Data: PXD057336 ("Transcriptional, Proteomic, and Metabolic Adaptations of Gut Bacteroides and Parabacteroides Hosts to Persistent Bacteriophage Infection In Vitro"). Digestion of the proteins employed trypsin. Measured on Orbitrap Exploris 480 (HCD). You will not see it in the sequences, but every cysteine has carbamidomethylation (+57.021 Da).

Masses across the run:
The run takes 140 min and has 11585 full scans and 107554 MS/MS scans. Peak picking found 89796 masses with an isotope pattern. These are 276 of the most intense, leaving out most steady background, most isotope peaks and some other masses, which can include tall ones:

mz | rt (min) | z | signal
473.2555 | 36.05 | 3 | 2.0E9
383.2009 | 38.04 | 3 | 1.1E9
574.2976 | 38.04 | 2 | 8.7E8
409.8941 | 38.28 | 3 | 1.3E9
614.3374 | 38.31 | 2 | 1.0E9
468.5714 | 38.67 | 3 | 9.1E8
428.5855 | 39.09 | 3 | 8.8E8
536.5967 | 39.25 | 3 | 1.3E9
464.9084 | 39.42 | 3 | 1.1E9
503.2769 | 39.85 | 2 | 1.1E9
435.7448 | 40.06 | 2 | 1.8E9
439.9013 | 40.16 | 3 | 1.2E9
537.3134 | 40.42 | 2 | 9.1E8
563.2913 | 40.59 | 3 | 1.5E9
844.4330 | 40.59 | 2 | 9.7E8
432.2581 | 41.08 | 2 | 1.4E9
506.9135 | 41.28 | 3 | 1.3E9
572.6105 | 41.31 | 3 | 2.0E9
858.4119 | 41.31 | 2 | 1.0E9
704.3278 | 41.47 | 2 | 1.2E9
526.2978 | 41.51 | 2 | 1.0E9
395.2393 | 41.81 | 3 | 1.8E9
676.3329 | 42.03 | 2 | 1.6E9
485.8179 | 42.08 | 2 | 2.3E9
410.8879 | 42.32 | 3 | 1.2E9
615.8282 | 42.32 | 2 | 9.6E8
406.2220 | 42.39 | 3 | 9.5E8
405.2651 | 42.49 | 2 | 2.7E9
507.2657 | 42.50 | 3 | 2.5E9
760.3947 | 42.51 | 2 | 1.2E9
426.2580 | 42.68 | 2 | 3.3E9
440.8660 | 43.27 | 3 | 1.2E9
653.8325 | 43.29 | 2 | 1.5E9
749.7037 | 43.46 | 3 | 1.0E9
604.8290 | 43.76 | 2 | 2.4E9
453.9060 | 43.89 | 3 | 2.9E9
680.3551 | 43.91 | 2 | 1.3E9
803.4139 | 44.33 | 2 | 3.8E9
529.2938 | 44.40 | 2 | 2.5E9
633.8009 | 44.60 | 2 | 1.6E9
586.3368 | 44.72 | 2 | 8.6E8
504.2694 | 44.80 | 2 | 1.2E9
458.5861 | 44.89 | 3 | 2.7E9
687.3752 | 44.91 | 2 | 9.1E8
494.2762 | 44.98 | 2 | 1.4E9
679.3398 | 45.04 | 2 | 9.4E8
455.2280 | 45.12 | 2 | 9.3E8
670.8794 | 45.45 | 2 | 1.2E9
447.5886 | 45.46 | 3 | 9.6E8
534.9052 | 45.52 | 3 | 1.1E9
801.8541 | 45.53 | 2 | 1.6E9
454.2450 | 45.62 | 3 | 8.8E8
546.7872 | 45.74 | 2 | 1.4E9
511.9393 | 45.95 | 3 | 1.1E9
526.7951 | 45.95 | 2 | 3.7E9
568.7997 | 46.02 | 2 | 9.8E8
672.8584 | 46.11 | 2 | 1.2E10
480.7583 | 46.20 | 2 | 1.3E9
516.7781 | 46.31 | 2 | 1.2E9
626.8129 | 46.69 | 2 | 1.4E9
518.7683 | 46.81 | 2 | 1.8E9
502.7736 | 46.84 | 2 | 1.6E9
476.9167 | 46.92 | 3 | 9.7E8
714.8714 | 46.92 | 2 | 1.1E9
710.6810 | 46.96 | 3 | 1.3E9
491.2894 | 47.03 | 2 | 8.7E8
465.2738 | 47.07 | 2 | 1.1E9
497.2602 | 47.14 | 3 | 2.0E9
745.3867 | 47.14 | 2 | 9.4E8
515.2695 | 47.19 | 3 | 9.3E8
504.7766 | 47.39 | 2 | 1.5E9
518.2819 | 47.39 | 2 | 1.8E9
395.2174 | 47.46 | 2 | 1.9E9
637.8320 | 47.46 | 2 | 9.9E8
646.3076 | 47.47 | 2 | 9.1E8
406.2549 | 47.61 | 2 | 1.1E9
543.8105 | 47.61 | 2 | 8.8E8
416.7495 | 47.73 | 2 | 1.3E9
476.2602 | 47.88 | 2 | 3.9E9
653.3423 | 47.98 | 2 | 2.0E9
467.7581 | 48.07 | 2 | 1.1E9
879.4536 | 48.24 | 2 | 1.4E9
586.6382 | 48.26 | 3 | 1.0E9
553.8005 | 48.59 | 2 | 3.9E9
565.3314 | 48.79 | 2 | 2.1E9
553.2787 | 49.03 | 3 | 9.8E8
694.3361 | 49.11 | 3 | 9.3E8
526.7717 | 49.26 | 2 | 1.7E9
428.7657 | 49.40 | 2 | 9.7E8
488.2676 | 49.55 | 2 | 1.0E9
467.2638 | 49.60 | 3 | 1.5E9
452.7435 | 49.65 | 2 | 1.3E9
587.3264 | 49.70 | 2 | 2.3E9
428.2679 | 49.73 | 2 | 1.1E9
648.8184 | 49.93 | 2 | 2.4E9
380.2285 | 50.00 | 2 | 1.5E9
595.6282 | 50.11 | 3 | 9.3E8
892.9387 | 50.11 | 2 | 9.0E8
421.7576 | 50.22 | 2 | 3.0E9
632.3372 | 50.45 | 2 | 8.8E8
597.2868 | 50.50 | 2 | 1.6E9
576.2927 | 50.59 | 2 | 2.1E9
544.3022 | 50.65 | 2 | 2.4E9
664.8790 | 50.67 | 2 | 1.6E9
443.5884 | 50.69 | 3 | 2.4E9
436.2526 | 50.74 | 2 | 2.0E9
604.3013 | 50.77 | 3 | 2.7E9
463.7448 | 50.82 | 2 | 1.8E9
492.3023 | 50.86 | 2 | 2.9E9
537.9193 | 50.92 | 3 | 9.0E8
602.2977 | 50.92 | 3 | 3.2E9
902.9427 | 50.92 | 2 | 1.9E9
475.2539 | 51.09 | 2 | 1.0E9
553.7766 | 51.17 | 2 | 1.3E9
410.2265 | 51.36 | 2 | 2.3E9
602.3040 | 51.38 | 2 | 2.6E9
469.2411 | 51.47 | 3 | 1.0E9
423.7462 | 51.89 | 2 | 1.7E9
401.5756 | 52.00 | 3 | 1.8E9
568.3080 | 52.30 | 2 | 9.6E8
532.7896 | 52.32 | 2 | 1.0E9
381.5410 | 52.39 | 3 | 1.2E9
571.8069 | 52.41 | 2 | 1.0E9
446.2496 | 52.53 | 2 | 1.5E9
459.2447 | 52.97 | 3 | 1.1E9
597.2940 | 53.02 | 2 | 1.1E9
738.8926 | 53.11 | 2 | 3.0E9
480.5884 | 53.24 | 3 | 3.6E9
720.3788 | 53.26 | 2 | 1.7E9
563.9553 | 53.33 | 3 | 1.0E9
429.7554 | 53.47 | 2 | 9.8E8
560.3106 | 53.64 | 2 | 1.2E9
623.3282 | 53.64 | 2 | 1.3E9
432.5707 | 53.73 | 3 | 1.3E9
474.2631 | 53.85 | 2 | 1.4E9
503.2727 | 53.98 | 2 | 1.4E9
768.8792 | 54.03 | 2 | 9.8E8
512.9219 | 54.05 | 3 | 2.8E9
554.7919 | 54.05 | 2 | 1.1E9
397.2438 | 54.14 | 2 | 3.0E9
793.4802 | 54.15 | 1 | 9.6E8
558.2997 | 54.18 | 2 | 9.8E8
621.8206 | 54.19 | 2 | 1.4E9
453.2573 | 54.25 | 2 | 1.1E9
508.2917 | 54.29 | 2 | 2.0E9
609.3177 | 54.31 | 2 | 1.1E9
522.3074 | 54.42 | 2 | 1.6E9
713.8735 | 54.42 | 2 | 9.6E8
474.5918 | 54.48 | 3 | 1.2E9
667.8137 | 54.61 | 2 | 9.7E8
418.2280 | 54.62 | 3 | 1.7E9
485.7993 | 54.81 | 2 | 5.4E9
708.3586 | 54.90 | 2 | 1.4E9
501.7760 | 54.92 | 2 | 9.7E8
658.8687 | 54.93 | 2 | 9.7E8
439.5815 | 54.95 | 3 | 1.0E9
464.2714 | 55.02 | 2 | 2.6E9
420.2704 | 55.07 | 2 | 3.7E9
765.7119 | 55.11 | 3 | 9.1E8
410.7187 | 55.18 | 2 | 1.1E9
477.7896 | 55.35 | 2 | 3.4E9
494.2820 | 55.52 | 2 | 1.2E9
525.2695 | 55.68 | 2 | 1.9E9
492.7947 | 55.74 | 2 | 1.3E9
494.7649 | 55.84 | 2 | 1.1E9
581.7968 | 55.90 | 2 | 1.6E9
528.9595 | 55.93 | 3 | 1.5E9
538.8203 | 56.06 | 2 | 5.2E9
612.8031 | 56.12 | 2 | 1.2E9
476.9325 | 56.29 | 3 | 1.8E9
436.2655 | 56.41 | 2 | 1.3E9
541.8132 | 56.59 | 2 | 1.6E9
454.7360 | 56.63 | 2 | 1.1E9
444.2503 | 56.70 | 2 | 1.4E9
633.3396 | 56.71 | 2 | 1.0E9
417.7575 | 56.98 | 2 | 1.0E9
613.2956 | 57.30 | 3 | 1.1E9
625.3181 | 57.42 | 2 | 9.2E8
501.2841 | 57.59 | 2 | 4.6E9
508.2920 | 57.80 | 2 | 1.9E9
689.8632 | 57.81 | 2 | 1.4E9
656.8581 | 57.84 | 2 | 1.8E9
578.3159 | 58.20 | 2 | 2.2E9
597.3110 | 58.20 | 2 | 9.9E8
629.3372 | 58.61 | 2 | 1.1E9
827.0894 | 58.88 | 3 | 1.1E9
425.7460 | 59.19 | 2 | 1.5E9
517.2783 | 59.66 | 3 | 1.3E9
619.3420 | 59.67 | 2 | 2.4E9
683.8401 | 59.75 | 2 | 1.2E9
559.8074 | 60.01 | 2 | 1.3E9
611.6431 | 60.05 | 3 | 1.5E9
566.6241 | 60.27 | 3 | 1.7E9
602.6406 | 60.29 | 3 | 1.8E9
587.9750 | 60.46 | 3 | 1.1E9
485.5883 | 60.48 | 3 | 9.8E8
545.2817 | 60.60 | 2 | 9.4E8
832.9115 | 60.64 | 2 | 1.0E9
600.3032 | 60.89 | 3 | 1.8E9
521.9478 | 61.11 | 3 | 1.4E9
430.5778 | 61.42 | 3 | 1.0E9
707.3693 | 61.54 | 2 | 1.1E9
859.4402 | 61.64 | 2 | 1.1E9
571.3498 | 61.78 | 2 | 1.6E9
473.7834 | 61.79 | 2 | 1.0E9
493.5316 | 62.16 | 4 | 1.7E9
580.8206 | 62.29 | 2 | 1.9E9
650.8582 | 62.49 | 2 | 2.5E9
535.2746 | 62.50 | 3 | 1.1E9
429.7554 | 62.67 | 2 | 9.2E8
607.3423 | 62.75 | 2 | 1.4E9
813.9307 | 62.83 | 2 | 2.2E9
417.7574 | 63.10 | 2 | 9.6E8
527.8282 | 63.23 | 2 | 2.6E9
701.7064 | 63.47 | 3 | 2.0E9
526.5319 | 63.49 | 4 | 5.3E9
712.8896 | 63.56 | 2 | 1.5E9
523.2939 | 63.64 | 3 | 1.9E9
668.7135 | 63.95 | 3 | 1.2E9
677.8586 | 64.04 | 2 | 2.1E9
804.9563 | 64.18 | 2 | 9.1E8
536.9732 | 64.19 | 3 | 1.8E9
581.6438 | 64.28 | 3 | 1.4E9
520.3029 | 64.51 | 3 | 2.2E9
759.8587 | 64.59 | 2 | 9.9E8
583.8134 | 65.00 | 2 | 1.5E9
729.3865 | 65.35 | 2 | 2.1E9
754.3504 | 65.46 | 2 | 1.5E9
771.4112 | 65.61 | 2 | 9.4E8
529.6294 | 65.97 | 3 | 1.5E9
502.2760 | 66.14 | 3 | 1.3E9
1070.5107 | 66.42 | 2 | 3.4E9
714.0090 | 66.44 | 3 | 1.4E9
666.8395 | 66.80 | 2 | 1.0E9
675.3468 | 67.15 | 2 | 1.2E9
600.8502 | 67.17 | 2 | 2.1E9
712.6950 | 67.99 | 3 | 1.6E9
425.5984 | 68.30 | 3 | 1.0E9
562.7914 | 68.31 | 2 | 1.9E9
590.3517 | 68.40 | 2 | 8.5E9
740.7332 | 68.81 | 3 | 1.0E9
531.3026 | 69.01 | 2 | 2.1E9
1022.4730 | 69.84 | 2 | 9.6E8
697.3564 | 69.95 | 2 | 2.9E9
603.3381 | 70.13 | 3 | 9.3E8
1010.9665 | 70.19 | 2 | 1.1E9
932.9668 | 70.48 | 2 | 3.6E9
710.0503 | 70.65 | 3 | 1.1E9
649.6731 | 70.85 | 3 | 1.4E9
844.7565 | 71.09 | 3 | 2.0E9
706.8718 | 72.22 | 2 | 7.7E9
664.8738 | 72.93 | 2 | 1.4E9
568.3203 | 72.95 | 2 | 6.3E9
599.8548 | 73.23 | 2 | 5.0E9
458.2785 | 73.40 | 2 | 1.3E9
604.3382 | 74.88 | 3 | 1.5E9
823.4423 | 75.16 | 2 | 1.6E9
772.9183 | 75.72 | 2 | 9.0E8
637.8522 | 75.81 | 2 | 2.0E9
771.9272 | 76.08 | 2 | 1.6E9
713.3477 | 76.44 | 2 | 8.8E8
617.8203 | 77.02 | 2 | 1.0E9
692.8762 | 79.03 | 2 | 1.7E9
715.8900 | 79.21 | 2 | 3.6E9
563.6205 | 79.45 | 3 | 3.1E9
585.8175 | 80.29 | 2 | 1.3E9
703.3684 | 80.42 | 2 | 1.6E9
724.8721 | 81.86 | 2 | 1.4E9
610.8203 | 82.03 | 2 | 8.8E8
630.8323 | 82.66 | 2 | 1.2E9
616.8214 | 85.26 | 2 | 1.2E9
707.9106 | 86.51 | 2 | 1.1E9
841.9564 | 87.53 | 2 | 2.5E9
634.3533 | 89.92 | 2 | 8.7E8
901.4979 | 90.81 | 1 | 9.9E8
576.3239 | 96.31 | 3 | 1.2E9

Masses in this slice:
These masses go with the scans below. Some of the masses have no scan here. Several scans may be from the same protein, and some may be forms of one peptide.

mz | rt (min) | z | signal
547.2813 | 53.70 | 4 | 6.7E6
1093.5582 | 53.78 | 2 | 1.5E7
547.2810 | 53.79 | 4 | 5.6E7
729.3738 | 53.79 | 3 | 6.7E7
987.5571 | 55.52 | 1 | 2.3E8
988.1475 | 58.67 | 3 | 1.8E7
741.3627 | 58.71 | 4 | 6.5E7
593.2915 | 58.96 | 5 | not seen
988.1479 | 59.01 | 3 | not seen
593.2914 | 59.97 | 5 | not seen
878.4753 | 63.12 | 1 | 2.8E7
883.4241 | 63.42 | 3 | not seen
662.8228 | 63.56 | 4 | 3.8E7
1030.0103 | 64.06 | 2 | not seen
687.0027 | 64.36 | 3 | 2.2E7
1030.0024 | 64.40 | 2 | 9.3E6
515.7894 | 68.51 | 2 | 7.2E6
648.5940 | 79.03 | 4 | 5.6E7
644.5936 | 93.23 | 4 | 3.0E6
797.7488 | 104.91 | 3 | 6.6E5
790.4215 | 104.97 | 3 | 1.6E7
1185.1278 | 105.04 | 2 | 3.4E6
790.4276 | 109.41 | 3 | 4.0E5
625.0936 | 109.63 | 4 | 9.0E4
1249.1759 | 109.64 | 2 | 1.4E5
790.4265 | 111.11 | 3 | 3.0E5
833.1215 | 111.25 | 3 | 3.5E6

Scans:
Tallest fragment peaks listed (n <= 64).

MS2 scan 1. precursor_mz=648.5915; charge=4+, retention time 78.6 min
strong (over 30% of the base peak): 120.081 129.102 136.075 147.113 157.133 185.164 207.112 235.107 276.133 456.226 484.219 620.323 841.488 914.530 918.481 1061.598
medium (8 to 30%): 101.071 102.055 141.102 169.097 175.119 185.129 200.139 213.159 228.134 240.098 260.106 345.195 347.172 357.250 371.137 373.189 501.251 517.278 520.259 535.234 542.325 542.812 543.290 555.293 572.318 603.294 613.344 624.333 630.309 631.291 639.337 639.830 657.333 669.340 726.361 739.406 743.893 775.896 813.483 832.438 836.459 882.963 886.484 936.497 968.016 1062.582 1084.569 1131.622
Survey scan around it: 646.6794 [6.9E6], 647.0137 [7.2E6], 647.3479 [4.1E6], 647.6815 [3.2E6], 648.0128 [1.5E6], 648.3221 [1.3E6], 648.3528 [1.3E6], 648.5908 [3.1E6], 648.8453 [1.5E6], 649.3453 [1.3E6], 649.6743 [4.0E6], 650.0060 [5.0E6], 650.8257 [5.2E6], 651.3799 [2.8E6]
Likeliest peptide: PAFGGNIVATIVNPEHRPQM(ox)ATVR
Match confidence: 85%
Assignments: immonium Q at 101.071, immonium E at 102.055, immonium F at 120.081, a2 at 141.102, b2 at 169.097, y1 at 175.119, int(AFG) at 276.133, b4 at 373.189, int(PEHR) at 520.259, y14+++ at 555.293, b18+++ at 624.333, b7 at 657.333, y11++ at 669.340, y12++ at 726.361, y13-CH4SO++ at 743.893, y13++ at 775.896, y14++ at 832.438, y15++ at 882.963, y16-CH4SO++ at 886.484, y16++ at 918.481, y17++ at 968.016

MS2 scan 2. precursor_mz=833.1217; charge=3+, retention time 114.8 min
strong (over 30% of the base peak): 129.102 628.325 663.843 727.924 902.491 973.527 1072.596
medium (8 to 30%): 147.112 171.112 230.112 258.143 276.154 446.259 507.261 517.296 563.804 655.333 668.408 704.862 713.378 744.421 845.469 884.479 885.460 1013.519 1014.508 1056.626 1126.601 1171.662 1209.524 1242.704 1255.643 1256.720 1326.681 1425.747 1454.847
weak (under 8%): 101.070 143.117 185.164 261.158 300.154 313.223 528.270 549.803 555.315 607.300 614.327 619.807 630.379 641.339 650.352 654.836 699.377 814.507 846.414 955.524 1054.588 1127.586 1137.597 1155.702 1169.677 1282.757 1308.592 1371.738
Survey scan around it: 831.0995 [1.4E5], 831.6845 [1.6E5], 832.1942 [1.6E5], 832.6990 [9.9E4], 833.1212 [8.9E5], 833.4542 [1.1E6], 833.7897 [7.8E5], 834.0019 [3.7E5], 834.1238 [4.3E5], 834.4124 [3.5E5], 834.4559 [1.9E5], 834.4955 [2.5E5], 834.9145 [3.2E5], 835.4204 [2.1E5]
Likeliest peptide: KLANQLGCQLEAVVAGTNLAGIEK
Match confidence: 99%
Assignments: immonium Q at 101.070, y1-H2O at 129.102, int(LG-CO) at 143.117, y1 at 147.112, int(LG) at 171.112, int(AGT) at 230.112, y2-H2O at 258.143, y2 at 276.154, int(EAV) at 300.154, b3 at 313.223, y4 at 446.259, b9++ at 507.261, y5 at 517.296, b10++ at 563.804, b11-NH3++ at 619.807, b11++ at 628.325, y6 at 630.379, b12-H2O++ at 654.836, b12-NH3++ at 655.333, b12++ at 663.843, b6 at 668.408, b13-NH3++ at 704.862, b13++ at 713.378, y7 at 744.421, y8 at 845.469, y9-H2O at 884.479, b8 at 885.460, y9 at 902.491, y10-H2O at 955.524, y10 at 973.527, b9 at 1013.519, y11-H2O at 1054.588, y11 at 1072.596, b10 at 1126.601, y12 at 1171.662, y13 at 1242.704, b11 at 1255.643, b12 at 1326.681, y14 at 1371.738, b13 at 1425.747

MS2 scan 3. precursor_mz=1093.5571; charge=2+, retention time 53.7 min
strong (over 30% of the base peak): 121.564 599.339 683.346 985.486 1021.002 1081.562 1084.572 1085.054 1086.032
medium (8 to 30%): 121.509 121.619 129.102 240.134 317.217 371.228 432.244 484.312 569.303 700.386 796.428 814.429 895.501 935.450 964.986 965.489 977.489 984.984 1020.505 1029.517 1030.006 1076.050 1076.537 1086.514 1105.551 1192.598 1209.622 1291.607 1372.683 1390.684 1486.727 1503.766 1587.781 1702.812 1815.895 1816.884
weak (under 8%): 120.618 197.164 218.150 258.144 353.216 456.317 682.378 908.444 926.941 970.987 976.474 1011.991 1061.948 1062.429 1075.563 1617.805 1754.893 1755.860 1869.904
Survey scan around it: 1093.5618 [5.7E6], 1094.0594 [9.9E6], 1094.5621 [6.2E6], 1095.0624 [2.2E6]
Likeliest peptide: KEILDTNYQGEVINHDVAK
Match confidence: 99%
Assignments: y1-H2O at 129.102, y2 at 218.150, b2-H2O at 240.134, b2 at 258.144, y3 at 317.217, b3-H2O at 353.216, b3 at 371.228, y4 at 432.244, a4 at 456.317, b4 at 484.312, y5 at 569.303, b5 at 599.339, b6-H2O at 682.378, y6 at 683.346, b6 at 700.386, y7 at 796.428, b7 at 814.429, y8 at 895.501, y16++ at 908.444, b16-NH3++ at 926.941, b16++ at 935.450, y17++ at 964.986, y17++ isotope at 965.489, b17-NH3++ at 976.474, b8 at 977.489, b17++ at 984.984, b17++ isotope at 985.486, b18-NH3++ at 1011.991, b18++ at 1020.505, y18-NH3++ at 1021.002, y18++ at 1029.517, y10 at 1081.562, prec-NH3++ at 1085.054, b9 at 1105.551, y11-NH3 at 1192.598, y11 at 1209.622, b11 at 1291.607, y12 at 1372.683, b12 at 1390.684, y13 at 1486.727, b13 at 1503.766, y14 at 1587.781, b14 at 1617.805, y15 at 1702.812, y16 at 1815.895, y16 isotope at 1816.884, b16 at 1869.904

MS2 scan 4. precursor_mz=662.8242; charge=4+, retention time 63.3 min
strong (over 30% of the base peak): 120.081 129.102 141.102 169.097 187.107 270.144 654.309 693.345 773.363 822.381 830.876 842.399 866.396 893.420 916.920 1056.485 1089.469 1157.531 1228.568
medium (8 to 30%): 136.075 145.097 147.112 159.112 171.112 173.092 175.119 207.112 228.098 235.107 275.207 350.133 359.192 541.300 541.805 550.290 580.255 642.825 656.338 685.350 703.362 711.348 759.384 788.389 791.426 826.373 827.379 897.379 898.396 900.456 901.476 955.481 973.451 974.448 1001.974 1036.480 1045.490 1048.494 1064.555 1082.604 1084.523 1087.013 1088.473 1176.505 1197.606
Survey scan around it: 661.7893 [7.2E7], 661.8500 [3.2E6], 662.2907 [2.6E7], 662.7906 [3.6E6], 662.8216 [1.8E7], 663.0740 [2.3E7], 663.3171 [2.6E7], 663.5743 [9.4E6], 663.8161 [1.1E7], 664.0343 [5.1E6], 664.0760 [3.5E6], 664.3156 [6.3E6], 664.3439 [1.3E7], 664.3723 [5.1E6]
Likeliest peptide: VSSALTSGLTADCTSLEIGEHEDKK
Match confidence: 99%
Assignments: y1-H2O at 129.102, y1 at 147.112, a2 at 159.112, b2-H2O at 169.097, b2 at 187.107, y2 at 275.207, int(SSAL) at 359.192, b6-H2O at 541.300, y11++ at 642.825, y5 at 656.338, b8-H2O at 685.350, y12++ at 693.345, b8 at 703.362, y13++ at 773.363, y14++ at 830.876, y7 at 842.399, y15++ at 866.396, y16++ at 916.920, y8 at 955.481, y17++ at 973.451, y18++ at 1001.974, y19-H2O++ at 1036.480, y19++ at 1045.490, y9 at 1084.523, y20-H2O++ at 1087.013, y10 at 1197.606

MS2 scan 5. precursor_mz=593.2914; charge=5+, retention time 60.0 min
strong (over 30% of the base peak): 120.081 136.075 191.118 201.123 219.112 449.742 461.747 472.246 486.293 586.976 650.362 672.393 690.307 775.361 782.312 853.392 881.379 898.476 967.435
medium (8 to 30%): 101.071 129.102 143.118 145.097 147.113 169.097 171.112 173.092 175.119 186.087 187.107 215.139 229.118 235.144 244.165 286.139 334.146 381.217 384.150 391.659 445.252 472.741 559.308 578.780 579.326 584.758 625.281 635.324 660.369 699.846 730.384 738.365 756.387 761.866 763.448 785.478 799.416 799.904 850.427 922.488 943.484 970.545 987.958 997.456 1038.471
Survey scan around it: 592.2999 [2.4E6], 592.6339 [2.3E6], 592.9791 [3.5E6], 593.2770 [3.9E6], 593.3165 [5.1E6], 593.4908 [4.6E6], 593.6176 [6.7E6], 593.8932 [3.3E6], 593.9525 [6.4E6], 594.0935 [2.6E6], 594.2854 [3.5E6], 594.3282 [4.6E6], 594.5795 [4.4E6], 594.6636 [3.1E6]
Against scan 4, this peptide measures about 314.15 Da heavier. Shared peaks include that scan's b2 and y1. Moved by the same mass, divided by the ion's charge: that scan's y11++ to 799.904 (y14++ here), y12++ to 850.427 (y15++ here), y14++ to 987.958 (y17++ here).
Likeliest peptide: VSSALTSGLTADCTSLEIGEHEDKKEGK
Match confidence: 90%
Assignments: y1-H2O at 129.102, y1 at 147.113, b2-H2O at 169.097, b2 at 187.107, b6 at 559.308, y10++ at 578.780, y11++ at 635.324, y12++ at 699.846, y13++ at 756.387, y14++ at 799.904, y15++ at 850.427, y17++ at 987.958
Likely interfering peptide: FANDLEDYAK, charge 2, m/z 593.27; its peaks: b2 at 219.112, y5 at 625.281, b6 at 690.307, y6 at 738.365, y7 at 853.392, y8 at 967.435, y9 at 1038.471

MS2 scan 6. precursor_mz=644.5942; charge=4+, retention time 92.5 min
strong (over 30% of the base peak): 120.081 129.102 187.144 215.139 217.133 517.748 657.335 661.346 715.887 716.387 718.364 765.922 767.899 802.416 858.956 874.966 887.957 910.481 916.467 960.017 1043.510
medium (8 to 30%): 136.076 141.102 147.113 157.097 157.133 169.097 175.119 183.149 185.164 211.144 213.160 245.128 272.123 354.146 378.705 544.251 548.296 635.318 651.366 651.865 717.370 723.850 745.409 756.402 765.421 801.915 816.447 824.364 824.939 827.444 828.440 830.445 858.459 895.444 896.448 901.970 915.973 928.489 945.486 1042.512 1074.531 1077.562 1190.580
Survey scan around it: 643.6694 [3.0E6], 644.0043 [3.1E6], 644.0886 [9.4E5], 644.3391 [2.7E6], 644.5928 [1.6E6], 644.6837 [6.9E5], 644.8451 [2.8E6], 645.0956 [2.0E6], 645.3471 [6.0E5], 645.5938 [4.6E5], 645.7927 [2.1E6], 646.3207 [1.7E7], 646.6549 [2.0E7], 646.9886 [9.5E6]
Relative to scan 1, this peptide measures about 15.99 Da lighter. Shared peaks include that scan's b2, b7 and y1. Moved by the same mass, divided by the ion's charge: scan 1's y11++ to 661.346, y12++ to 718.364, y13++ to 767.899, y15++ to 874.966, y16++ to 910.481.
Likeliest peptide: PAFGGNIVATIVNPEHRPQMATVR
Match confidence: 99%
Assignments: immonium F at 120.081, a2 at 141.102, b2 at 169.097, y1 at 175.119, b6 at 544.251, y9++ at 548.296, b7 at 657.335, y11++ at 661.346, y12++ at 718.364, b8 at 756.402, y13++ at 767.899, b9 at 827.444, y15++ at 874.966, y16-NH3++ at 901.970, y16++ at 910.481, b10 at 928.489, y17++ at 960.017

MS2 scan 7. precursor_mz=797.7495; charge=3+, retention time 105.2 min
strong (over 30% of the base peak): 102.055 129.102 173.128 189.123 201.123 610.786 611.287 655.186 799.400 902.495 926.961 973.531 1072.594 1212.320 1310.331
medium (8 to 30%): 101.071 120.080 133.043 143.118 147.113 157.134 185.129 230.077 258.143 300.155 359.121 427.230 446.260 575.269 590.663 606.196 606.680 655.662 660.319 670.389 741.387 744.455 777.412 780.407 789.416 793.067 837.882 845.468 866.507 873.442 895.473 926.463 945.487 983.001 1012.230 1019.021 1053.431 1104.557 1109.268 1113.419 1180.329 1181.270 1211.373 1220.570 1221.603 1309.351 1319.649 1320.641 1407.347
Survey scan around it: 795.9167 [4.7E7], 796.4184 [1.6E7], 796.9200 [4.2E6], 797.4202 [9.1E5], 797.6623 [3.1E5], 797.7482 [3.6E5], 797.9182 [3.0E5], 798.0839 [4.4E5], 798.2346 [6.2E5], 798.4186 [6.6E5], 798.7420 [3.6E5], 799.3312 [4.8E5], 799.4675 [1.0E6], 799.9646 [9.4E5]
Likeliest peptide: LANQLGCQLEAVVAGTNLAGIEK plus a sodium ion in place of a proton (+21.982 Da), site not determined
Match confidence: 40%
Assignments: immonium Q at 101.071, immonium E at 102.055, y1-H2O at 129.102, immonium C(cam) at 133.043, y1 at 147.113, a2 at 157.134, b2 at 185.129, y2-H2O at 258.143, int(GIE) at 300.155, b4 at 427.230, y4 at 446.260, y8 at 845.468, y9 at 902.495, y18++ at 926.463, y18++ isotope at 926.961, y10 at 973.531, y19++ at 983.001, y11 at 1072.594, b11 at 1220.570, b12 at 1319.649, b12 isotope at 1320.641

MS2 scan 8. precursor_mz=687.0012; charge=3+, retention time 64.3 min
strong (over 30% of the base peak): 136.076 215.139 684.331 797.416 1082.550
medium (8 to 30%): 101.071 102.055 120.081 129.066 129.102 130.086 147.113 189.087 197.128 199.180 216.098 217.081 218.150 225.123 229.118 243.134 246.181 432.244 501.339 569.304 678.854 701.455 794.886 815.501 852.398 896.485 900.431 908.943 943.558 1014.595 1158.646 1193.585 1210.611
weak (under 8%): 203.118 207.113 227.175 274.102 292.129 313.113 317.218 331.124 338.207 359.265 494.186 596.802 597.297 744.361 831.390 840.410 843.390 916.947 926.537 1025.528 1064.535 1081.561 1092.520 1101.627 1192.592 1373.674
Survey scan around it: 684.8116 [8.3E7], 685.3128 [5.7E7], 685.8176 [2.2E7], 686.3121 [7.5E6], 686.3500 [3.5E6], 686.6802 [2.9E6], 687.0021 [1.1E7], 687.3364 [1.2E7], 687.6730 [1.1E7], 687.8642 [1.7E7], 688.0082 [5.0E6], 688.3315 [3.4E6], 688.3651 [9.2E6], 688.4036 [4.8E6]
Compared with scan 3, the neutral mass is about 127.12 Da lighter. Shared peaks include that scan's y2, y3, y4 and y5.
Likeliest peptide: EILDTNYQGEVIN(deam)HDVAK
Match confidence: 99%
Assignments: immonium Q at 101.071, a1 at 102.055, y1-H2O at 129.102, y1-NH3 at 130.086, immonium Y at 136.076, y1 at 147.113, int(DT-CO) at 189.087, int(IL-CO) at 199.180, a2 at 215.139, int(TN) at 216.098, int(DT) at 217.081, y2 at 218.150, b2-H2O at 225.123, int(IL) at 227.175, int(LD) at 229.118, b2 at 243.134, int(YQ) at 292.129, int(DTN-H2O) at 313.113, y3 at 317.218, int(DTN) at 331.124, b3-H2O at 338.207, y4 at 432.244, int(DTNY) at 494.186, y5 at 569.304, y11-H2O++ at 596.802, y11-NH3++ at 597.297, y6 at 684.331, y13++ at 744.361, y14++ at 794.886, y7 at 797.416, b7-H2O at 831.390, y15-H2O++ at 843.390, y15++ at 852.398, y8 at 896.485, y16-NH3++ at 900.431, y16++ at 908.943, y9 at 1025.528, y10-H2O at 1064.535, y10 at 1082.550, y11-H2O at 1192.592, y11-NH3 at 1193.585, y11 at 1210.611, y12 at 1373.674

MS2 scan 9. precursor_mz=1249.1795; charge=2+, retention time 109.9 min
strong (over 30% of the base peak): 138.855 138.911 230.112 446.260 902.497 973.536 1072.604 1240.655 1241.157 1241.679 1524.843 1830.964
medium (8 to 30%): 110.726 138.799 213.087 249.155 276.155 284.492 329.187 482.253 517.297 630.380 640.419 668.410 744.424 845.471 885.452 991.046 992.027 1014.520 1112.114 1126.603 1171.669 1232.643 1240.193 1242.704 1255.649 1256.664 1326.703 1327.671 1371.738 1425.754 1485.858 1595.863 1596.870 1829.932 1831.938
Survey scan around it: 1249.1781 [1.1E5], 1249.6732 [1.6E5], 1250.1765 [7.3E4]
Same neutral mass as scan 2, at another charge, but 5 min earlier. Recurring here: that scan's y7, y8, y9, y10, y11, y12, y13 and y14.
Likeliest peptide: KLANQLGCQLEAVVAGTNLAGIEK
Match confidence: 99%
Assignments: int(AGT) at 230.112, y2 at 276.155, y4 at 446.260, y5 at 517.297, y6 at 630.380, b6 at 668.410, y7 at 744.424, y8 at 845.471, b8 at 885.452, y9 at 902.497, y10 at 973.536, b19++ at 991.046, y11 at 1072.604, b10 at 1126.603, y12 at 1171.669, prec-NH3++ at 1240.655, prec-NH3++ isotope at 1241.157, y13 at 1242.704, b11 at 1255.649, b12 at 1326.703, y14 at 1371.738, b13 at 1425.754, b14 at 1524.843, b15 at 1595.863, b15 isotope at 1596.870, y18 at 1829.932

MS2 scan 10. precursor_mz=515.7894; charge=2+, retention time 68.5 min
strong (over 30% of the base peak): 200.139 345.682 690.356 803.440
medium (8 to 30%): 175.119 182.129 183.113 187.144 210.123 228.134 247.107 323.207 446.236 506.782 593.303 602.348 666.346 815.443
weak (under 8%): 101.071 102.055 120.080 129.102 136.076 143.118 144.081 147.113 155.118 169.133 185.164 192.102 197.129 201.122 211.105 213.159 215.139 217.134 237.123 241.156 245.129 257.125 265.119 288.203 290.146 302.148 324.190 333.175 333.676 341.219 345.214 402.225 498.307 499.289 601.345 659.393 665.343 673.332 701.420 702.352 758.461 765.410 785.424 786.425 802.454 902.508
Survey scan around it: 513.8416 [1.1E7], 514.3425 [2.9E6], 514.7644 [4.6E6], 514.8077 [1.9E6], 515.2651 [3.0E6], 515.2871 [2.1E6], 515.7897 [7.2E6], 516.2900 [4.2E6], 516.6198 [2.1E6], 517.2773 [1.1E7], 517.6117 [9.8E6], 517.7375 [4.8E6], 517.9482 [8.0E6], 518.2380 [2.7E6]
Likeliest peptide: QVLPFGVDR
Match confidence: 99%
Assignments: a1 at 101.071, immonium F at 120.080, y1 at 175.119, int(VL-CO) at 185.164, a2 at 200.139, b2-H2O at 210.123, b2-NH3 at 211.105, int(VL) at 213.159, int(PF-CO) at 217.134, b2 at 228.134, int(PF) at 245.129, y2 at 290.146, int(PFG) at 302.148, b3-H2O at 323.207, b3-NH3 at 324.190, b3 at 341.219, y6++ at 345.682, y7++ at 402.225, y4 at 446.236, prec-H2O++ at 506.782, y5 at 593.303, y6-NH3 at 673.332, y6 at 690.356, y7-H2O at 785.424, y7 at 803.440, y8 at 902.508

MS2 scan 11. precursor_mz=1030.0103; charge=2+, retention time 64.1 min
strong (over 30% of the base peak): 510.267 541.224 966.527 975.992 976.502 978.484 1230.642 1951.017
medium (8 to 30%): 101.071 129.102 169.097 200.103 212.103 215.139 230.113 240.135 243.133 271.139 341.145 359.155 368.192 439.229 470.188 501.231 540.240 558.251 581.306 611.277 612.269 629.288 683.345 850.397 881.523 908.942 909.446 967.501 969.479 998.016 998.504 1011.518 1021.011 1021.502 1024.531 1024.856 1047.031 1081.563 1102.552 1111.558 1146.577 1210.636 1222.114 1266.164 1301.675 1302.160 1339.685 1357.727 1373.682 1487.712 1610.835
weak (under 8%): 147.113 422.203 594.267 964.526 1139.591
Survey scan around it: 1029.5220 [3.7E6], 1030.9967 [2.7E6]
Likeliest peptide: EILDTNYQ(deam)GEVINHDVAK
Match confidence: 45%
Lower-ranked matches: EILDTN(deam)YQGEVINHDVAK - 15%
Assignments (top candidate): y1-H2O at 129.102, y1 at 147.113, a2 at 215.139, b2 at 243.133, y6 at 683.345, y16++ at 908.942, y16++ isotope at 909.446, prec-H2O++ at 1021.011, prec-NH3++ at 1021.502, y9 at 1024.531, y10 at 1081.563, y12 at 1373.682, y13 at 1487.712

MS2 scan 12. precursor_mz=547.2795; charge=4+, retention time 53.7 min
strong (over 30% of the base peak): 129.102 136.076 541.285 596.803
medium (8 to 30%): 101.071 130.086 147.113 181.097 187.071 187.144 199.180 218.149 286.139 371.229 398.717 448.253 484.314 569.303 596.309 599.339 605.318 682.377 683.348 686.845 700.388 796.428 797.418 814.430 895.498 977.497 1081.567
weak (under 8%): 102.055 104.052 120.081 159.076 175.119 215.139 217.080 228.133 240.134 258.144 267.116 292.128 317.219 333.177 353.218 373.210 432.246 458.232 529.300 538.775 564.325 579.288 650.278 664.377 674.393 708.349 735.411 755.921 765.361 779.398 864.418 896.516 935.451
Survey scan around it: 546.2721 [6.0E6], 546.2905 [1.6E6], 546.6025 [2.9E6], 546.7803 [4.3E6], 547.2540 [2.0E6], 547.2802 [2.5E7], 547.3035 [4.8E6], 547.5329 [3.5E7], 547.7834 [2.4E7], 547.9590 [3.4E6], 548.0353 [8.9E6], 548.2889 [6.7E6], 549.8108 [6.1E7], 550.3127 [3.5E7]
Same neutral mass as scan 3, at another charge and at about the same time. Shared peaks include that scan's y2, y3, y4, y5, y6, y7, y8 and y10.
Likeliest peptide: KEILDTNYQGEVINHDVAK
Match confidence: 99%
Assignments: immonium Q at 101.071, immonium E at 102.055, y1-H2O at 129.102, y1-NH3 at 130.086, immonium Y at 136.076, y1 at 147.113, int(GE-CO) at 159.076, int(GE) at 187.071, int(DT) at 217.080, y2 at 218.149, int(IN) at 228.133, b2-H2O at 240.134, b2 at 258.144, int(GEV) at 286.139, int(YQ) at 292.128, y3 at 317.219, b3-H2O at 353.218, b3 at 371.229, y7++ at 398.717, y4 at 432.246, y8++ at 448.253, y12+++ at 458.232, b4 at 484.314, y10++ at 541.285, y5 at 569.303, y11-H2O++ at 596.309, y11-NH3++ at 596.803, b5 at 599.339, y11++ at 605.318, b6-H2O at 682.377, y6 at 683.348, y12++ at 686.845, b6 at 700.388, y7-NH3 at 779.398, y7 at 796.428, b7 at 814.430, y8 at 895.498, b16++ at 935.451, b8 at 977.497, y10 at 1081.567

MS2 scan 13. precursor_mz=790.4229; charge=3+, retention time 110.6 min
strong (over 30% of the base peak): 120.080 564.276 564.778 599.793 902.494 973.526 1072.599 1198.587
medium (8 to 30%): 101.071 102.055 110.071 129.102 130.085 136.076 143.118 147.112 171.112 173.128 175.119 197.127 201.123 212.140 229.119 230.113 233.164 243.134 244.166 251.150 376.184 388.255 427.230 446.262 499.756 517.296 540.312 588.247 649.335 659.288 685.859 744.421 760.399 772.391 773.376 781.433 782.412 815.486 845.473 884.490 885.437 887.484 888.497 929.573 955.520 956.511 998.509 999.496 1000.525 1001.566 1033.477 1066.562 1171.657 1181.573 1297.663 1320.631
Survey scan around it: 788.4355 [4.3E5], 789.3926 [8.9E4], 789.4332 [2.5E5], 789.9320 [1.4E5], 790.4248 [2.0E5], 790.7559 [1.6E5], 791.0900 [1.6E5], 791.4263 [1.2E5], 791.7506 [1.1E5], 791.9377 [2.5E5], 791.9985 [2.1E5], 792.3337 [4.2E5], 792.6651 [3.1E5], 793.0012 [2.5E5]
Compared with scan 2, the neutral mass is about 128.10 Da lighter. The peaks in common include that scan's y4, y5, y7, y8, y9, y10, y11 and y12. Moved by the same mass: scan 2's b6 to 540.312 (b5 here), b9 to 885.437 (b8 here), b10 to 998.509 (b9 here), b12 to 1198.587 (b11 here), b13 to 1297.663 (b12 here).
Likeliest peptide: LANQLGCQLEAVVAGTNLAGIEK
Match confidence: 99%
Assignments: immonium Q at 101.071, immonium E at 102.055, y1-H2O at 129.102, y1-NH3 at 130.085, int(LG-CO) at 143.118, y1 at 147.112, int(LG) at 171.112, int(AGT) at 230.113, int(LE) at 243.134, b4 at 427.230, y4 at 446.262, y5 at 517.296, b5 at 540.312, y7 at 744.421, y8 at 845.473, y9-H2O at 884.490, b8 at 885.437, y9 at 902.494, y10-H2O at 955.520, y10-NH3 at 956.511, y10 at 973.526, b9 at 998.509, y11 at 1072.599, y12 at 1171.657, b11-NH3 at 1181.573, b11 at 1198.587, b12 at 1297.663

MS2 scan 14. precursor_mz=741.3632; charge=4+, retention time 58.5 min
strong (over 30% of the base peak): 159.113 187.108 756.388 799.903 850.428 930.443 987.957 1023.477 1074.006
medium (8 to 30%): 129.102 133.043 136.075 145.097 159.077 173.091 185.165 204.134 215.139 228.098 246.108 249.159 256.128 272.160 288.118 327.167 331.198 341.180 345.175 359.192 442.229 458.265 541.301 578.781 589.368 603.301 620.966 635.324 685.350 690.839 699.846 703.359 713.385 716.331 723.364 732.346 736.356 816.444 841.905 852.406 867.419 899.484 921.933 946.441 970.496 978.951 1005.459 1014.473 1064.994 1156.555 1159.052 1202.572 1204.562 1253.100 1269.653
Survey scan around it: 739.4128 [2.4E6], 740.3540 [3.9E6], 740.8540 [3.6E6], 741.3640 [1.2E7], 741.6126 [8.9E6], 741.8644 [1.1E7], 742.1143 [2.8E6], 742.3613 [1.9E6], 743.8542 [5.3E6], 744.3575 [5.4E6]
The same neutral mass as scan 5, at another charge. The peaks in common include scan 5's b2, y10++, y11++, y12++, y13++, y14++, y15++ and y17++.
Likeliest peptide: VSSALTSGLTADCTSLEIGEHEDKKEGK
Match confidence: 99%
Assignments: y1-H2O at 129.102, immonium C(cam) at 133.043, int(TA-CO) at 145.097, int(SA) at 159.077, a2 at 159.113, int(TA) at 173.091, b2 at 187.108, y2 at 204.134, int(LT) at 215.139, int(SSA-H2O) at 228.098, int(SSA) at 246.108, b3-H2O at 256.128, int(SAL) at 272.160, int(TAD) at 288.118, b4-H2O at 327.167, b4 at 345.175, int(SSAL) at 359.192, b5 at 458.265, b6-H2O at 541.301, y10++ at 578.781, y5 at 589.368, y11++ at 635.324, b8-H2O at 685.350, y12-H2O++ at 690.839, y12++ at 699.846, b8 at 703.359, y19+++ at 716.331, y13++ at 756.388, y14++ at 799.903, b9 at 816.444, y15-NH3++ at 841.905, y15++ at 850.428, b10-H2O at 899.484, y16-NH3++ at 921.933, y16++ at 930.443, y8 at 970.496, y17-H2O++ at 978.951, y17++ at 987.957, y18-H2O++ at 1014.473, y18++ at 1023.477, y19-H2O++ at 1064.994, y19++ at 1074.006, y10 at 1156.555, y21++ at 1159.052, y22++ at 1202.572, y23++ at 1253.100, y11 at 1269.653

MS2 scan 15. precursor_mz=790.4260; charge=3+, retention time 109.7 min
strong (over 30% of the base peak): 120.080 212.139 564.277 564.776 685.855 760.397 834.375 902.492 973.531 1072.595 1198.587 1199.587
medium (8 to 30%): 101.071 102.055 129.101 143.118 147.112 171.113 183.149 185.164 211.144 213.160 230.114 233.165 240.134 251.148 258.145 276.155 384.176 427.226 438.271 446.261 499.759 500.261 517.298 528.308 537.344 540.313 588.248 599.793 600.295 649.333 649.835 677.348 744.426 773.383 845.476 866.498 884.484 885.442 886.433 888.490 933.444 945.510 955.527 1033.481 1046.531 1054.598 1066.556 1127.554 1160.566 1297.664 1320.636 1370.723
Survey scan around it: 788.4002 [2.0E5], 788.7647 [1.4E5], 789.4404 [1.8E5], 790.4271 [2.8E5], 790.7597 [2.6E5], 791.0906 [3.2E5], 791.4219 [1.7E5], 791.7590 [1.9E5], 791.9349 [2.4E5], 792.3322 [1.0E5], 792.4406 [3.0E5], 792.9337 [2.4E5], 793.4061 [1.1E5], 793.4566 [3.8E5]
Same precursor as scan 13. The peaks in common include scan 13's y1, y4, y5, y7, y8, y9, y10 and y11.
Likeliest peptide: LANQLGCQLEAVVAGTNLAGIEK
Match confidence: 90%
Assignments: immonium Q at 101.071, immonium E at 102.055, y1-H2O at 129.101, y1 at 147.112, int(AGT) at 230.114, y2-H2O at 258.145, y2 at 276.155, b4 at 427.226, y4 at 446.261, y5 at 517.298, b5 at 540.313, y7 at 744.426, y8 at 845.476, y9-H2O at 884.484, y9 at 902.492, y10-H2O at 955.527, y10 at 973.531, y11-H2O at 1054.598, y11 at 1072.595, b10 at 1127.554, b11 at 1198.587, b11 isotope at 1199.587, b12 at 1297.664

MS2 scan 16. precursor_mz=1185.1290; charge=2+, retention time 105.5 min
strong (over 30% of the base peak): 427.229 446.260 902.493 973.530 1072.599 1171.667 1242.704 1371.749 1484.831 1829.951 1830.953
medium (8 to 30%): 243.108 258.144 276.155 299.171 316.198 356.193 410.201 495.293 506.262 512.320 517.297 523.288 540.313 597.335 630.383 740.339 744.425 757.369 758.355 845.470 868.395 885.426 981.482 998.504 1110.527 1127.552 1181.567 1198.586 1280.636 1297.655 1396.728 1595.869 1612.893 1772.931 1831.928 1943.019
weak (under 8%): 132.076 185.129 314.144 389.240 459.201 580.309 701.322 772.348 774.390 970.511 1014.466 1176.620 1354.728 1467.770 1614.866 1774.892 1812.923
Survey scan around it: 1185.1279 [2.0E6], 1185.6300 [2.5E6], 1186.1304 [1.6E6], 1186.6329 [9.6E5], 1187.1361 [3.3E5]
The same neutral mass as scan 13, in a different charge state, but 5 min earlier. Shared peaks include scan 13's y4, y5, y7, y8, y9, y10, y11 and y12.
Likeliest peptide: LANQLGCQLEAVVAGTNLAGIEK
Match confidence: 99%
Assignments: b2 at 185.129, int(NQ) at 243.108, y2-H2O at 258.144, y2 at 276.155, b3 at 299.171, int(ANQ) at 314.144, int(NQL) at 356.193, y3 at 389.240, b4-NH3 at 410.201, b4 at 427.229, y4 at 446.260, int(QLGC) at 459.201, a5 at 512.320, y5 at 517.297, b5-NH3 at 523.288, b5 at 540.313, b6-NH3 at 580.309, b6 at 597.335, y6 at 630.383, b7-NH3 at 740.339, y7 at 744.425, b7 at 757.369, y8 at 845.470, b8-NH3 at 868.395, b8 at 885.426, y9 at 902.493, a9 at 970.511, y10 at 973.530, b9-NH3 at 981.482, b9 at 998.504, y11 at 1072.599, b10-NH3 at 1110.527, b10 at 1127.552, y12 at 1171.667, prec-NH3++ at 1176.620, b11-NH3 at 1181.567, b11 at 1198.586, y13 at 1242.704, b12-NH3 at 1280.636, b12 at 1297.655, y14-NH3 at 1354.728, y14 at 1371.749, b13 at 1396.728, b14 at 1467.770, y15 at 1484.831, y16-NH3 at 1595.869, y16 at 1612.893, y17 at 1772.931, y18-NH3 at 1812.923, y18 at 1829.951, y18 isotope at 1830.953, y19 at 1943.019

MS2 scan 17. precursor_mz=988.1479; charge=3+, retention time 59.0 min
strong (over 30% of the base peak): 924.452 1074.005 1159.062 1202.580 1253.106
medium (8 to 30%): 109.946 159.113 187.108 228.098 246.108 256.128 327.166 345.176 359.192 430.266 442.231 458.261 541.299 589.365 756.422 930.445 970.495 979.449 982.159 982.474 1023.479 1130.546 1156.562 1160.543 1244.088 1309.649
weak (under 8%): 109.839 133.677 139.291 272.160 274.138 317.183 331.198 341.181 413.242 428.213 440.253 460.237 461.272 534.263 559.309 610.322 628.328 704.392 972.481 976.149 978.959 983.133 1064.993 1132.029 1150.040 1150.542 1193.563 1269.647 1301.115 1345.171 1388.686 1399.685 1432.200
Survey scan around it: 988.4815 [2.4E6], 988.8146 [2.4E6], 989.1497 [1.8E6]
The same neutral mass as scan 14, in a different charge state and at about the same time. The peaks in common include scan 14's y10, y11, y16++, y18++, y19++, y21++, y22++ and y23++.
Likeliest peptide: VSSALTSGLTADCTSLEIGEHEDKKEGK
Match confidence: 99%
Assignments: a2 at 159.113, b2 at 187.108, int(SSA-H2O) at 228.098, int(SSA) at 246.108, b3-H2O at 256.128, int(SAL) at 272.160, b3 at 274.138, a4 at 317.183, b4-H2O at 327.166, b4 at 345.176, int(SSAL) at 359.192, int(LEIG) at 413.242, a5 at 430.266, b5-H2O at 440.253, b5 at 458.261, y4 at 461.272, b6-H2O at 541.299, b6 at 559.309, y5 at 589.365, b7-H2O at 628.328, y6 at 704.392, y16++ at 930.445, y8 at 970.495, y17-H2O++ at 978.959, y17-NH3++ at 979.449, prec-H2O+++ at 982.159, prec-NH3+++ at 982.474, y18++ at 1023.479, y19-H2O++ at 1064.993, y19++ at 1074.005, y20++ at 1130.546, y21-H2O++ at 1150.040, y21-NH3++ at 1150.542, y10 at 1156.562, y21++ at 1159.062, y22-H2O++ at 1193.563, y22++ at 1202.580, y23-H2O++ at 1244.088, y23++ at 1253.106, y11 at 1269.647, y24-NH3++ at 1301.115, y24++ at 1309.649, y25++ at 1345.171, y26++ at 1388.686, b27-H2O++ at 1399.685, y27++ at 1432.200

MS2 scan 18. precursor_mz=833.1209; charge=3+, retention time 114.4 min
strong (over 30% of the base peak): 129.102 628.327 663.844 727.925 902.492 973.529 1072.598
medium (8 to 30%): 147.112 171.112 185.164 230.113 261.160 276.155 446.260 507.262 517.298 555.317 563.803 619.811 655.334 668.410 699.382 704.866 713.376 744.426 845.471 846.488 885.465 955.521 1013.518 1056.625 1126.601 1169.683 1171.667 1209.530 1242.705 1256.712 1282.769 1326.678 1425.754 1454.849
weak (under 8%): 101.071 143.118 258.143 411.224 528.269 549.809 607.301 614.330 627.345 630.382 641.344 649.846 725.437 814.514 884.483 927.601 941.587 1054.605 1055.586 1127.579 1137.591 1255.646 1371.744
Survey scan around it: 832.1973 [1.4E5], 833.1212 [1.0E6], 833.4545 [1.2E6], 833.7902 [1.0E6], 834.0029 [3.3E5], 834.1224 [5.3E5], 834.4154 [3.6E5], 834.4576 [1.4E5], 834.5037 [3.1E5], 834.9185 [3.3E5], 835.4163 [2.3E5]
Same precursor as scan 2 and at about the same time. Recurring here: that scan's y7, y8, y9, y10, y11, y12, y13 and y14.
Likeliest peptide: KLANQLGCQLEAVVAGTNLAGIEK
Match confidence: 99%
Assignments: immonium Q at 101.071, y1-H2O at 129.102, int(LG-CO) at 143.118, y1 at 147.112, int(LG) at 171.112, int(AGT) at 230.113, y2-H2O at 258.143, y2 at 276.155, y4 at 446.260, b9++ at 507.262, y5 at 517.298, b5 at 555.317, b10++ at 563.803, b11-NH3++ at 619.811, b11++ at 628.327, y6 at 630.382, b12-NH3++ at 655.334, b12++ at 663.844, b6 at 668.410, b13-NH3++ at 704.866, b13++ at 713.376, b7 at 725.437, y7 at 744.426, y8 at 845.471, y9-H2O at 884.483, b8 at 885.465, y9 at 902.492, y10-H2O at 955.521, y10 at 973.529, b9 at 1013.518, y11 at 1072.598, b10 at 1126.601, y12 at 1171.667, y13 at 1242.705, b11 at 1255.646, b12 at 1326.678, y14 at 1371.744, b13 at 1425.754

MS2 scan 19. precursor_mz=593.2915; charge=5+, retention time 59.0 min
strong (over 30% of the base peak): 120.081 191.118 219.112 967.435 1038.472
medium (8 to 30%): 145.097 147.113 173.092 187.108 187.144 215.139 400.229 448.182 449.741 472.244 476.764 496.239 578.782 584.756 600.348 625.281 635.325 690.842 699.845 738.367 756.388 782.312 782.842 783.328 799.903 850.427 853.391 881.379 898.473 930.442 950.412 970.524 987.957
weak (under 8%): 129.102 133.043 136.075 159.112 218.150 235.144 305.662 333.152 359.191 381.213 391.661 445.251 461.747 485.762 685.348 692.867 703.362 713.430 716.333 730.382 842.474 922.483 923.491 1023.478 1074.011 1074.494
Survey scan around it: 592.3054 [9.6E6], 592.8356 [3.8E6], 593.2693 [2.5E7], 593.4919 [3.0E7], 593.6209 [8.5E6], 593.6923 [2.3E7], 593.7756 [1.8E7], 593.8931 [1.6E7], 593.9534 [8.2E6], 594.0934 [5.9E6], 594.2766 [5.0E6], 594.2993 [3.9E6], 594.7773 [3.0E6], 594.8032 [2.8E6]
Same precursor as scan 5. The peaks in common include scan 5's y1, y10++, y11++, y12++, y13++, y14++, y15++ and y17++.
Likeliest peptide: VSSALTSGLTADCTSLEIGEHEDKKEGK
Match confidence: 90%
Assignments: y1-H2O at 129.102, immonium C(cam) at 133.043, y1 at 147.113, a2 at 159.112, b2 at 187.108, int(SSAL) at 359.191, y10++ at 578.782, y11++ at 635.325, b8-H2O at 685.348, y12-H2O++ at 690.842, y12++ at 699.845, b8 at 703.362, y19+++ at 716.333, y13++ at 756.388, y14++ at 799.903, y15++ at 850.427, y16++ at 930.442, b11-H2O at 970.524, y17++ at 987.957, y18++ at 1023.478
Likely interfering peptide: FANDLEDYAK, charge 2, m/z 593.27; its peaks: y2 at 218.150, b2 at 219.112, y3 at 381.213, b4 at 448.182, y4 at 496.239, y5 at 625.281, y6 at 738.367, y7 at 853.391, y8 at 967.435, y9 at 1038.472

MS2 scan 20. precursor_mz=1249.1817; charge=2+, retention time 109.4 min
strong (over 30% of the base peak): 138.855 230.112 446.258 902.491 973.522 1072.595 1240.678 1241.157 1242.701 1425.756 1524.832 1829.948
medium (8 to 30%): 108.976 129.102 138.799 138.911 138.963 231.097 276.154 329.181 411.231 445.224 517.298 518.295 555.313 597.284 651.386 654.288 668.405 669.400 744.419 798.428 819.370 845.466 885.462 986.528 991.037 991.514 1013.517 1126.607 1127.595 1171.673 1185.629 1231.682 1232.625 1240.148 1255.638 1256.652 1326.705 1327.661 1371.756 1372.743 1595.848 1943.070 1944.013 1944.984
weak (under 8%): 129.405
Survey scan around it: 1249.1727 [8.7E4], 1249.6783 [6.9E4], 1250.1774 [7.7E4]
Same precursor as scan 9. Shared peaks include scan 9's y8, y9, y10, y11, y12, y13, y14 and y18.
Likeliest peptide: KLANQLGCQLEAVVAGTNLAGIEK
Match confidence: 99%
Assignments: y1-H2O at 129.102, int(AGT) at 230.112, y2 at 276.154, int(TNL) at 329.181, y4 at 446.258, y5 at 517.298, b6-NH3 at 651.386, b6 at 668.405, y7 at 744.419, b15++ at 798.428, y8 at 845.466, b8 at 885.462, y9 at 902.491, y10 at 973.522, b19++ at 991.037, b9 at 1013.517, y11 at 1072.595, b10 at 1126.607, y12 at 1171.673, prec-H2O++ at 1240.148, prec-NH3++ at 1240.678, y13 at 1242.701, b11 at 1255.638, b12 at 1326.705, y14 at 1371.756, b13 at 1425.756, b14 at 1524.832, b15 at 1595.848, y18 at 1829.948

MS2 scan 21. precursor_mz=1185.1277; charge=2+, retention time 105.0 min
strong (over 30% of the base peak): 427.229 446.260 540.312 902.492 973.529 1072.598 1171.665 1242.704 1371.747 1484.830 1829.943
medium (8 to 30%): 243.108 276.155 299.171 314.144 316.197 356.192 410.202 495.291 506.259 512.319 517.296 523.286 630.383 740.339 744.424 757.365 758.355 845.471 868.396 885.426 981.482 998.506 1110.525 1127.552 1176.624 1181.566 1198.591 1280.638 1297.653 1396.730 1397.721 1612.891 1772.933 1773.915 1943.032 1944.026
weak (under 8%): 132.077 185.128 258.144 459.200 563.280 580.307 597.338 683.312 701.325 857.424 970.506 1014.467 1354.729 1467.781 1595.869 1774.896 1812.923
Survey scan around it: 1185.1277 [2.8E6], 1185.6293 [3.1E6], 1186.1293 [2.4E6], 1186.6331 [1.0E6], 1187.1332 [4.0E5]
Same precursor as scan 16 and at about the same time. Recurring here: scan 16's y12, y13, y14, y15, y16, y17, y18 and y19.
Likeliest peptide: LANQLGCQLEAVVAGTNLAGIEK
Match confidence: 99%
Assignments: b2 at 185.128, int(NQ) at 243.108, y2-H2O at 258.144, y2 at 276.155, b3 at 299.171, int(ANQ) at 314.144, int(NQL) at 356.192, b4-NH3 at 410.202, b4 at 427.229, y4 at 446.260, int(QLGC) at 459.200, a5 at 512.319, y5 at 517.296, b5-NH3 at 523.286, b5 at 540.312, b6-NH3 at 580.307, b6 at 597.338, y6 at 630.383, b7-NH3 at 740.339, y7 at 744.424, b7 at 757.365, y8 at 845.471, a8 at 857.424, b8-NH3 at 868.396, b8 at 885.426, y9 at 902.492, y10 at 973.529, b9-NH3 at 981.482, b9 at 998.506, y11 at 1072.598, b10-NH3 at 1110.525, b10 at 1127.552, y12 at 1171.665, prec-NH3++ at 1176.624, b11-NH3 at 1181.566, b11 at 1198.591, y13 at 1242.704, b12-NH3 at 1280.638, b12 at 1297.653, y14-NH3 at 1354.729, y14 at 1371.747, b13 at 1396.730, y15 at 1484.830, y16-NH3 at 1595.869, y16 at 1612.891, y17 at 1772.933, y18-NH3 at 1812.923, y18 at 1829.943, y19 at 1943.032, y19 isotope at 1944.026

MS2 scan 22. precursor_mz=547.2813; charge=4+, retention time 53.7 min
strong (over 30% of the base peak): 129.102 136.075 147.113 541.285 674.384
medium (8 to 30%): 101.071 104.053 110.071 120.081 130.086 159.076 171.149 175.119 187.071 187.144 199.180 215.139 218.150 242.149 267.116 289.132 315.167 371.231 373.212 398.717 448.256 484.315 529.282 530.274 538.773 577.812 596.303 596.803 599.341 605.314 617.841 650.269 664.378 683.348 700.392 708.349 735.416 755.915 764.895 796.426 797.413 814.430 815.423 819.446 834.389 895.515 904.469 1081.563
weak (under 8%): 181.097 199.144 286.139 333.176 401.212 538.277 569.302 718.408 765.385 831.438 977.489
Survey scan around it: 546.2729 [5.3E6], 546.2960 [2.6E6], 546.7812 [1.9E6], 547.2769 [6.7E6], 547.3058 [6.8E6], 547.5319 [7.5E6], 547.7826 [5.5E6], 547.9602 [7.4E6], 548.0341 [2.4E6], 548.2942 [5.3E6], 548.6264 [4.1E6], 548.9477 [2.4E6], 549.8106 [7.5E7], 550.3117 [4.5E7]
The same neutral mass as scan 3, at another charge and at about the same time. Recurring here: that scan's b6, b7, b8, y2, y5, y6, y7 and y10.
Likeliest peptide: KEILDTNYQGEVINHDVAK
Match confidence: 99%
Assignments: immonium Q at 101.071, immonium H at 110.071, y1-H2O at 129.102, y1-NH3 at 130.086, immonium Y at 136.075, y1 at 147.113, int(GE-CO) at 159.076, int(GE) at 187.071, y2 at 218.150, int(GEV) at 286.139, y6-H2O++ at 333.176, b3 at 371.231, y7++ at 398.717, y8++ at 448.256, b4 at 484.315, y10++ at 541.285, y5 at 569.302, y11-H2O++ at 596.303, y11-NH3++ at 596.803, b5 at 599.341, y11++ at 605.314, y6 at 683.348, b6 at 700.392, y7 at 796.426, b7-NH3 at 797.413, b7 at 814.430, b8 at 977.489, y10 at 1081.563

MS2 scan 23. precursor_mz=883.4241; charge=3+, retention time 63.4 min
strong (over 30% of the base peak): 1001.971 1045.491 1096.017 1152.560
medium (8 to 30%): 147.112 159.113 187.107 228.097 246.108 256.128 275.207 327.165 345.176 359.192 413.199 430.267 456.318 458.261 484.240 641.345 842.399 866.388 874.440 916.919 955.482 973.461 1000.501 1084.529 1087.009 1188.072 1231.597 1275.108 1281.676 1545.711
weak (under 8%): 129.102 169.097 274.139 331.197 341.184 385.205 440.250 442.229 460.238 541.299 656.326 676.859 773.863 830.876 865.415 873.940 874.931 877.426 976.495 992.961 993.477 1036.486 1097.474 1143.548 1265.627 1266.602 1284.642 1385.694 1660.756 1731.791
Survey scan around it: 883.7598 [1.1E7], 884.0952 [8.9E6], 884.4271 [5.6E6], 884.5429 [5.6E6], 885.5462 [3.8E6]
Same neutral mass as scan 4, at another charge and at about the same time. Recurring here: that scan's y8, y9, y14++, y15++, y16++, y17++, y18++ and y19++.
Likeliest peptide: VSSALTSGLTADCTSLEIGEHEDKK
Match confidence: 99%
Assignments: y1-H2O at 129.102, y1 at 147.112, a2 at 159.113, b2-H2O at 169.097, b2 at 187.107, int(SSA-H2O) at 228.097, int(SSA) at 246.108, b3-H2O at 256.128, b3 at 274.139, y2 at 275.207, b4-H2O at 327.165, b4 at 345.176, int(SSAL) at 359.192, a5 at 430.267, b5-H2O at 440.250, b5 at 458.261, b6-H2O at 541.299, y14++ at 830.876, y7 at 842.399, y15++ at 866.388, prec-H2O+++ at 877.426, y16++ at 916.919, y8 at 955.482, y17++ at 973.461, y18-H2O++ at 992.961, y18++ at 1001.971, y19-H2O++ at 1036.486, y19++ at 1045.491, y9 at 1084.529, y20-H2O++ at 1087.009, y20++ at 1096.017, y21-H2O++ at 1143.548, y21++ at 1152.560, y22++ at 1188.072, y23++ at 1231.597, y24-NH3++ at 1266.602, y24++ at 1275.108, y11 at 1284.642, y12 at 1385.694, y13 at 1545.711, y14 at 1660.756, y15 at 1731.791

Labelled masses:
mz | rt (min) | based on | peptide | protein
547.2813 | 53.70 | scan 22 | KEILDTNYQGEVINHDVAK | acrA
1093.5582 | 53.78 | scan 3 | KEILDTNYQGEVINHDVAK | acrA
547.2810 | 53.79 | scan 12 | KEILDTNYQGEVINHDVAK | acrA
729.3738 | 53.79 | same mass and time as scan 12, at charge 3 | KEILDTNYQGEVINHDVAK | acrA
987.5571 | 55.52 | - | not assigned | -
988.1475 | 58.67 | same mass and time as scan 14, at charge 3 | VSSALTSGLTADCTSLEIGEHEDKKEGK | acrA
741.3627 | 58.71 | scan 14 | VSSALTSGLTADCTSLEIGEHEDKKEGK | acrA
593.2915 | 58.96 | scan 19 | VSSALTSGLTADCTSLEIGEHEDKKEGK | acrA
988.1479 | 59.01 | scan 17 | VSSALTSGLTADCTSLEIGEHEDKKEGK | acrA
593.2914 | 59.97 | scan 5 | VSSALTSGLTADCTSLEIGEHEDKKEGK | acrA
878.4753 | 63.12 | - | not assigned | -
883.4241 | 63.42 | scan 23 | VSSALTSGLTADCTSLEIGEHEDKK | acrA
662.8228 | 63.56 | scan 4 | VSSALTSGLTADCTSLEIGEHEDKK | acrA
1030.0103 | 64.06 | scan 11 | EILDTNYQ(deam)GEVINHDVAK (only a guess) | acrA, if the peptide is right
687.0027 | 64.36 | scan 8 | EILDTNYQGEVIN(deam)HDVAK | acrA
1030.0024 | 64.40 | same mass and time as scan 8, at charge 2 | EILDTNYQGEVIN(deam)HDVAK | acrA
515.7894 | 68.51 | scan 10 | QVLPFGVDR | acrA
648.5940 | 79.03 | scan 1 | PAFGGNIVATIVNPEHRPQM(ox)ATVR | acrA
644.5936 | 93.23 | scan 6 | PAFGGNIVATIVNPEHRPQMATVR | acrA
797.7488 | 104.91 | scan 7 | LANQLGCQLEAVVAGTNLAGIEK plus a sodium ion in place of a proton (+21.982 Da), site not determined (only a guess) | acrA, if the peptide is right
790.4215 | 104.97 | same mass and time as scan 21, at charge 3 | LANQLGCQLEAVVAGTNLAGIEK | acrA
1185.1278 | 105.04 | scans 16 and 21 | LANQLGCQLEAVVAGTNLAGIEK | acrA
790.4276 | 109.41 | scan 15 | LANQLGCQLEAVVAGTNLAGIEK | acrA
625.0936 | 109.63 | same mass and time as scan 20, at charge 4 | KLANQLGCQLEAVVAGTNLAGIEK | acrA
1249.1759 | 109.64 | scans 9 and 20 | KLANQLGCQLEAVVAGTNLAGIEK | acrA
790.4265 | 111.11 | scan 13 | LANQLGCQLEAVVAGTNLAGIEK | acrA
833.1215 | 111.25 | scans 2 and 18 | KLANQLGCQLEAVVAGTNLAGIEK | acrA

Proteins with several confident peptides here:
- Scans 1, 2, 3, 4, 5, 6, 8, 9, 10, 12, 13, 14, 15, 16, 17, 18, 19, 20, 21, 22 and 23: 8 peptides of Acryloyl-CoA reductase electron transfer subunit beta (acrA, A0A6N2VKM1, Bacteroides intestinalis). These scans cover residues 28-60, 108-135, 146-169 and 175-193 of its 339 residues. Scans 7 and 11 may belong here too.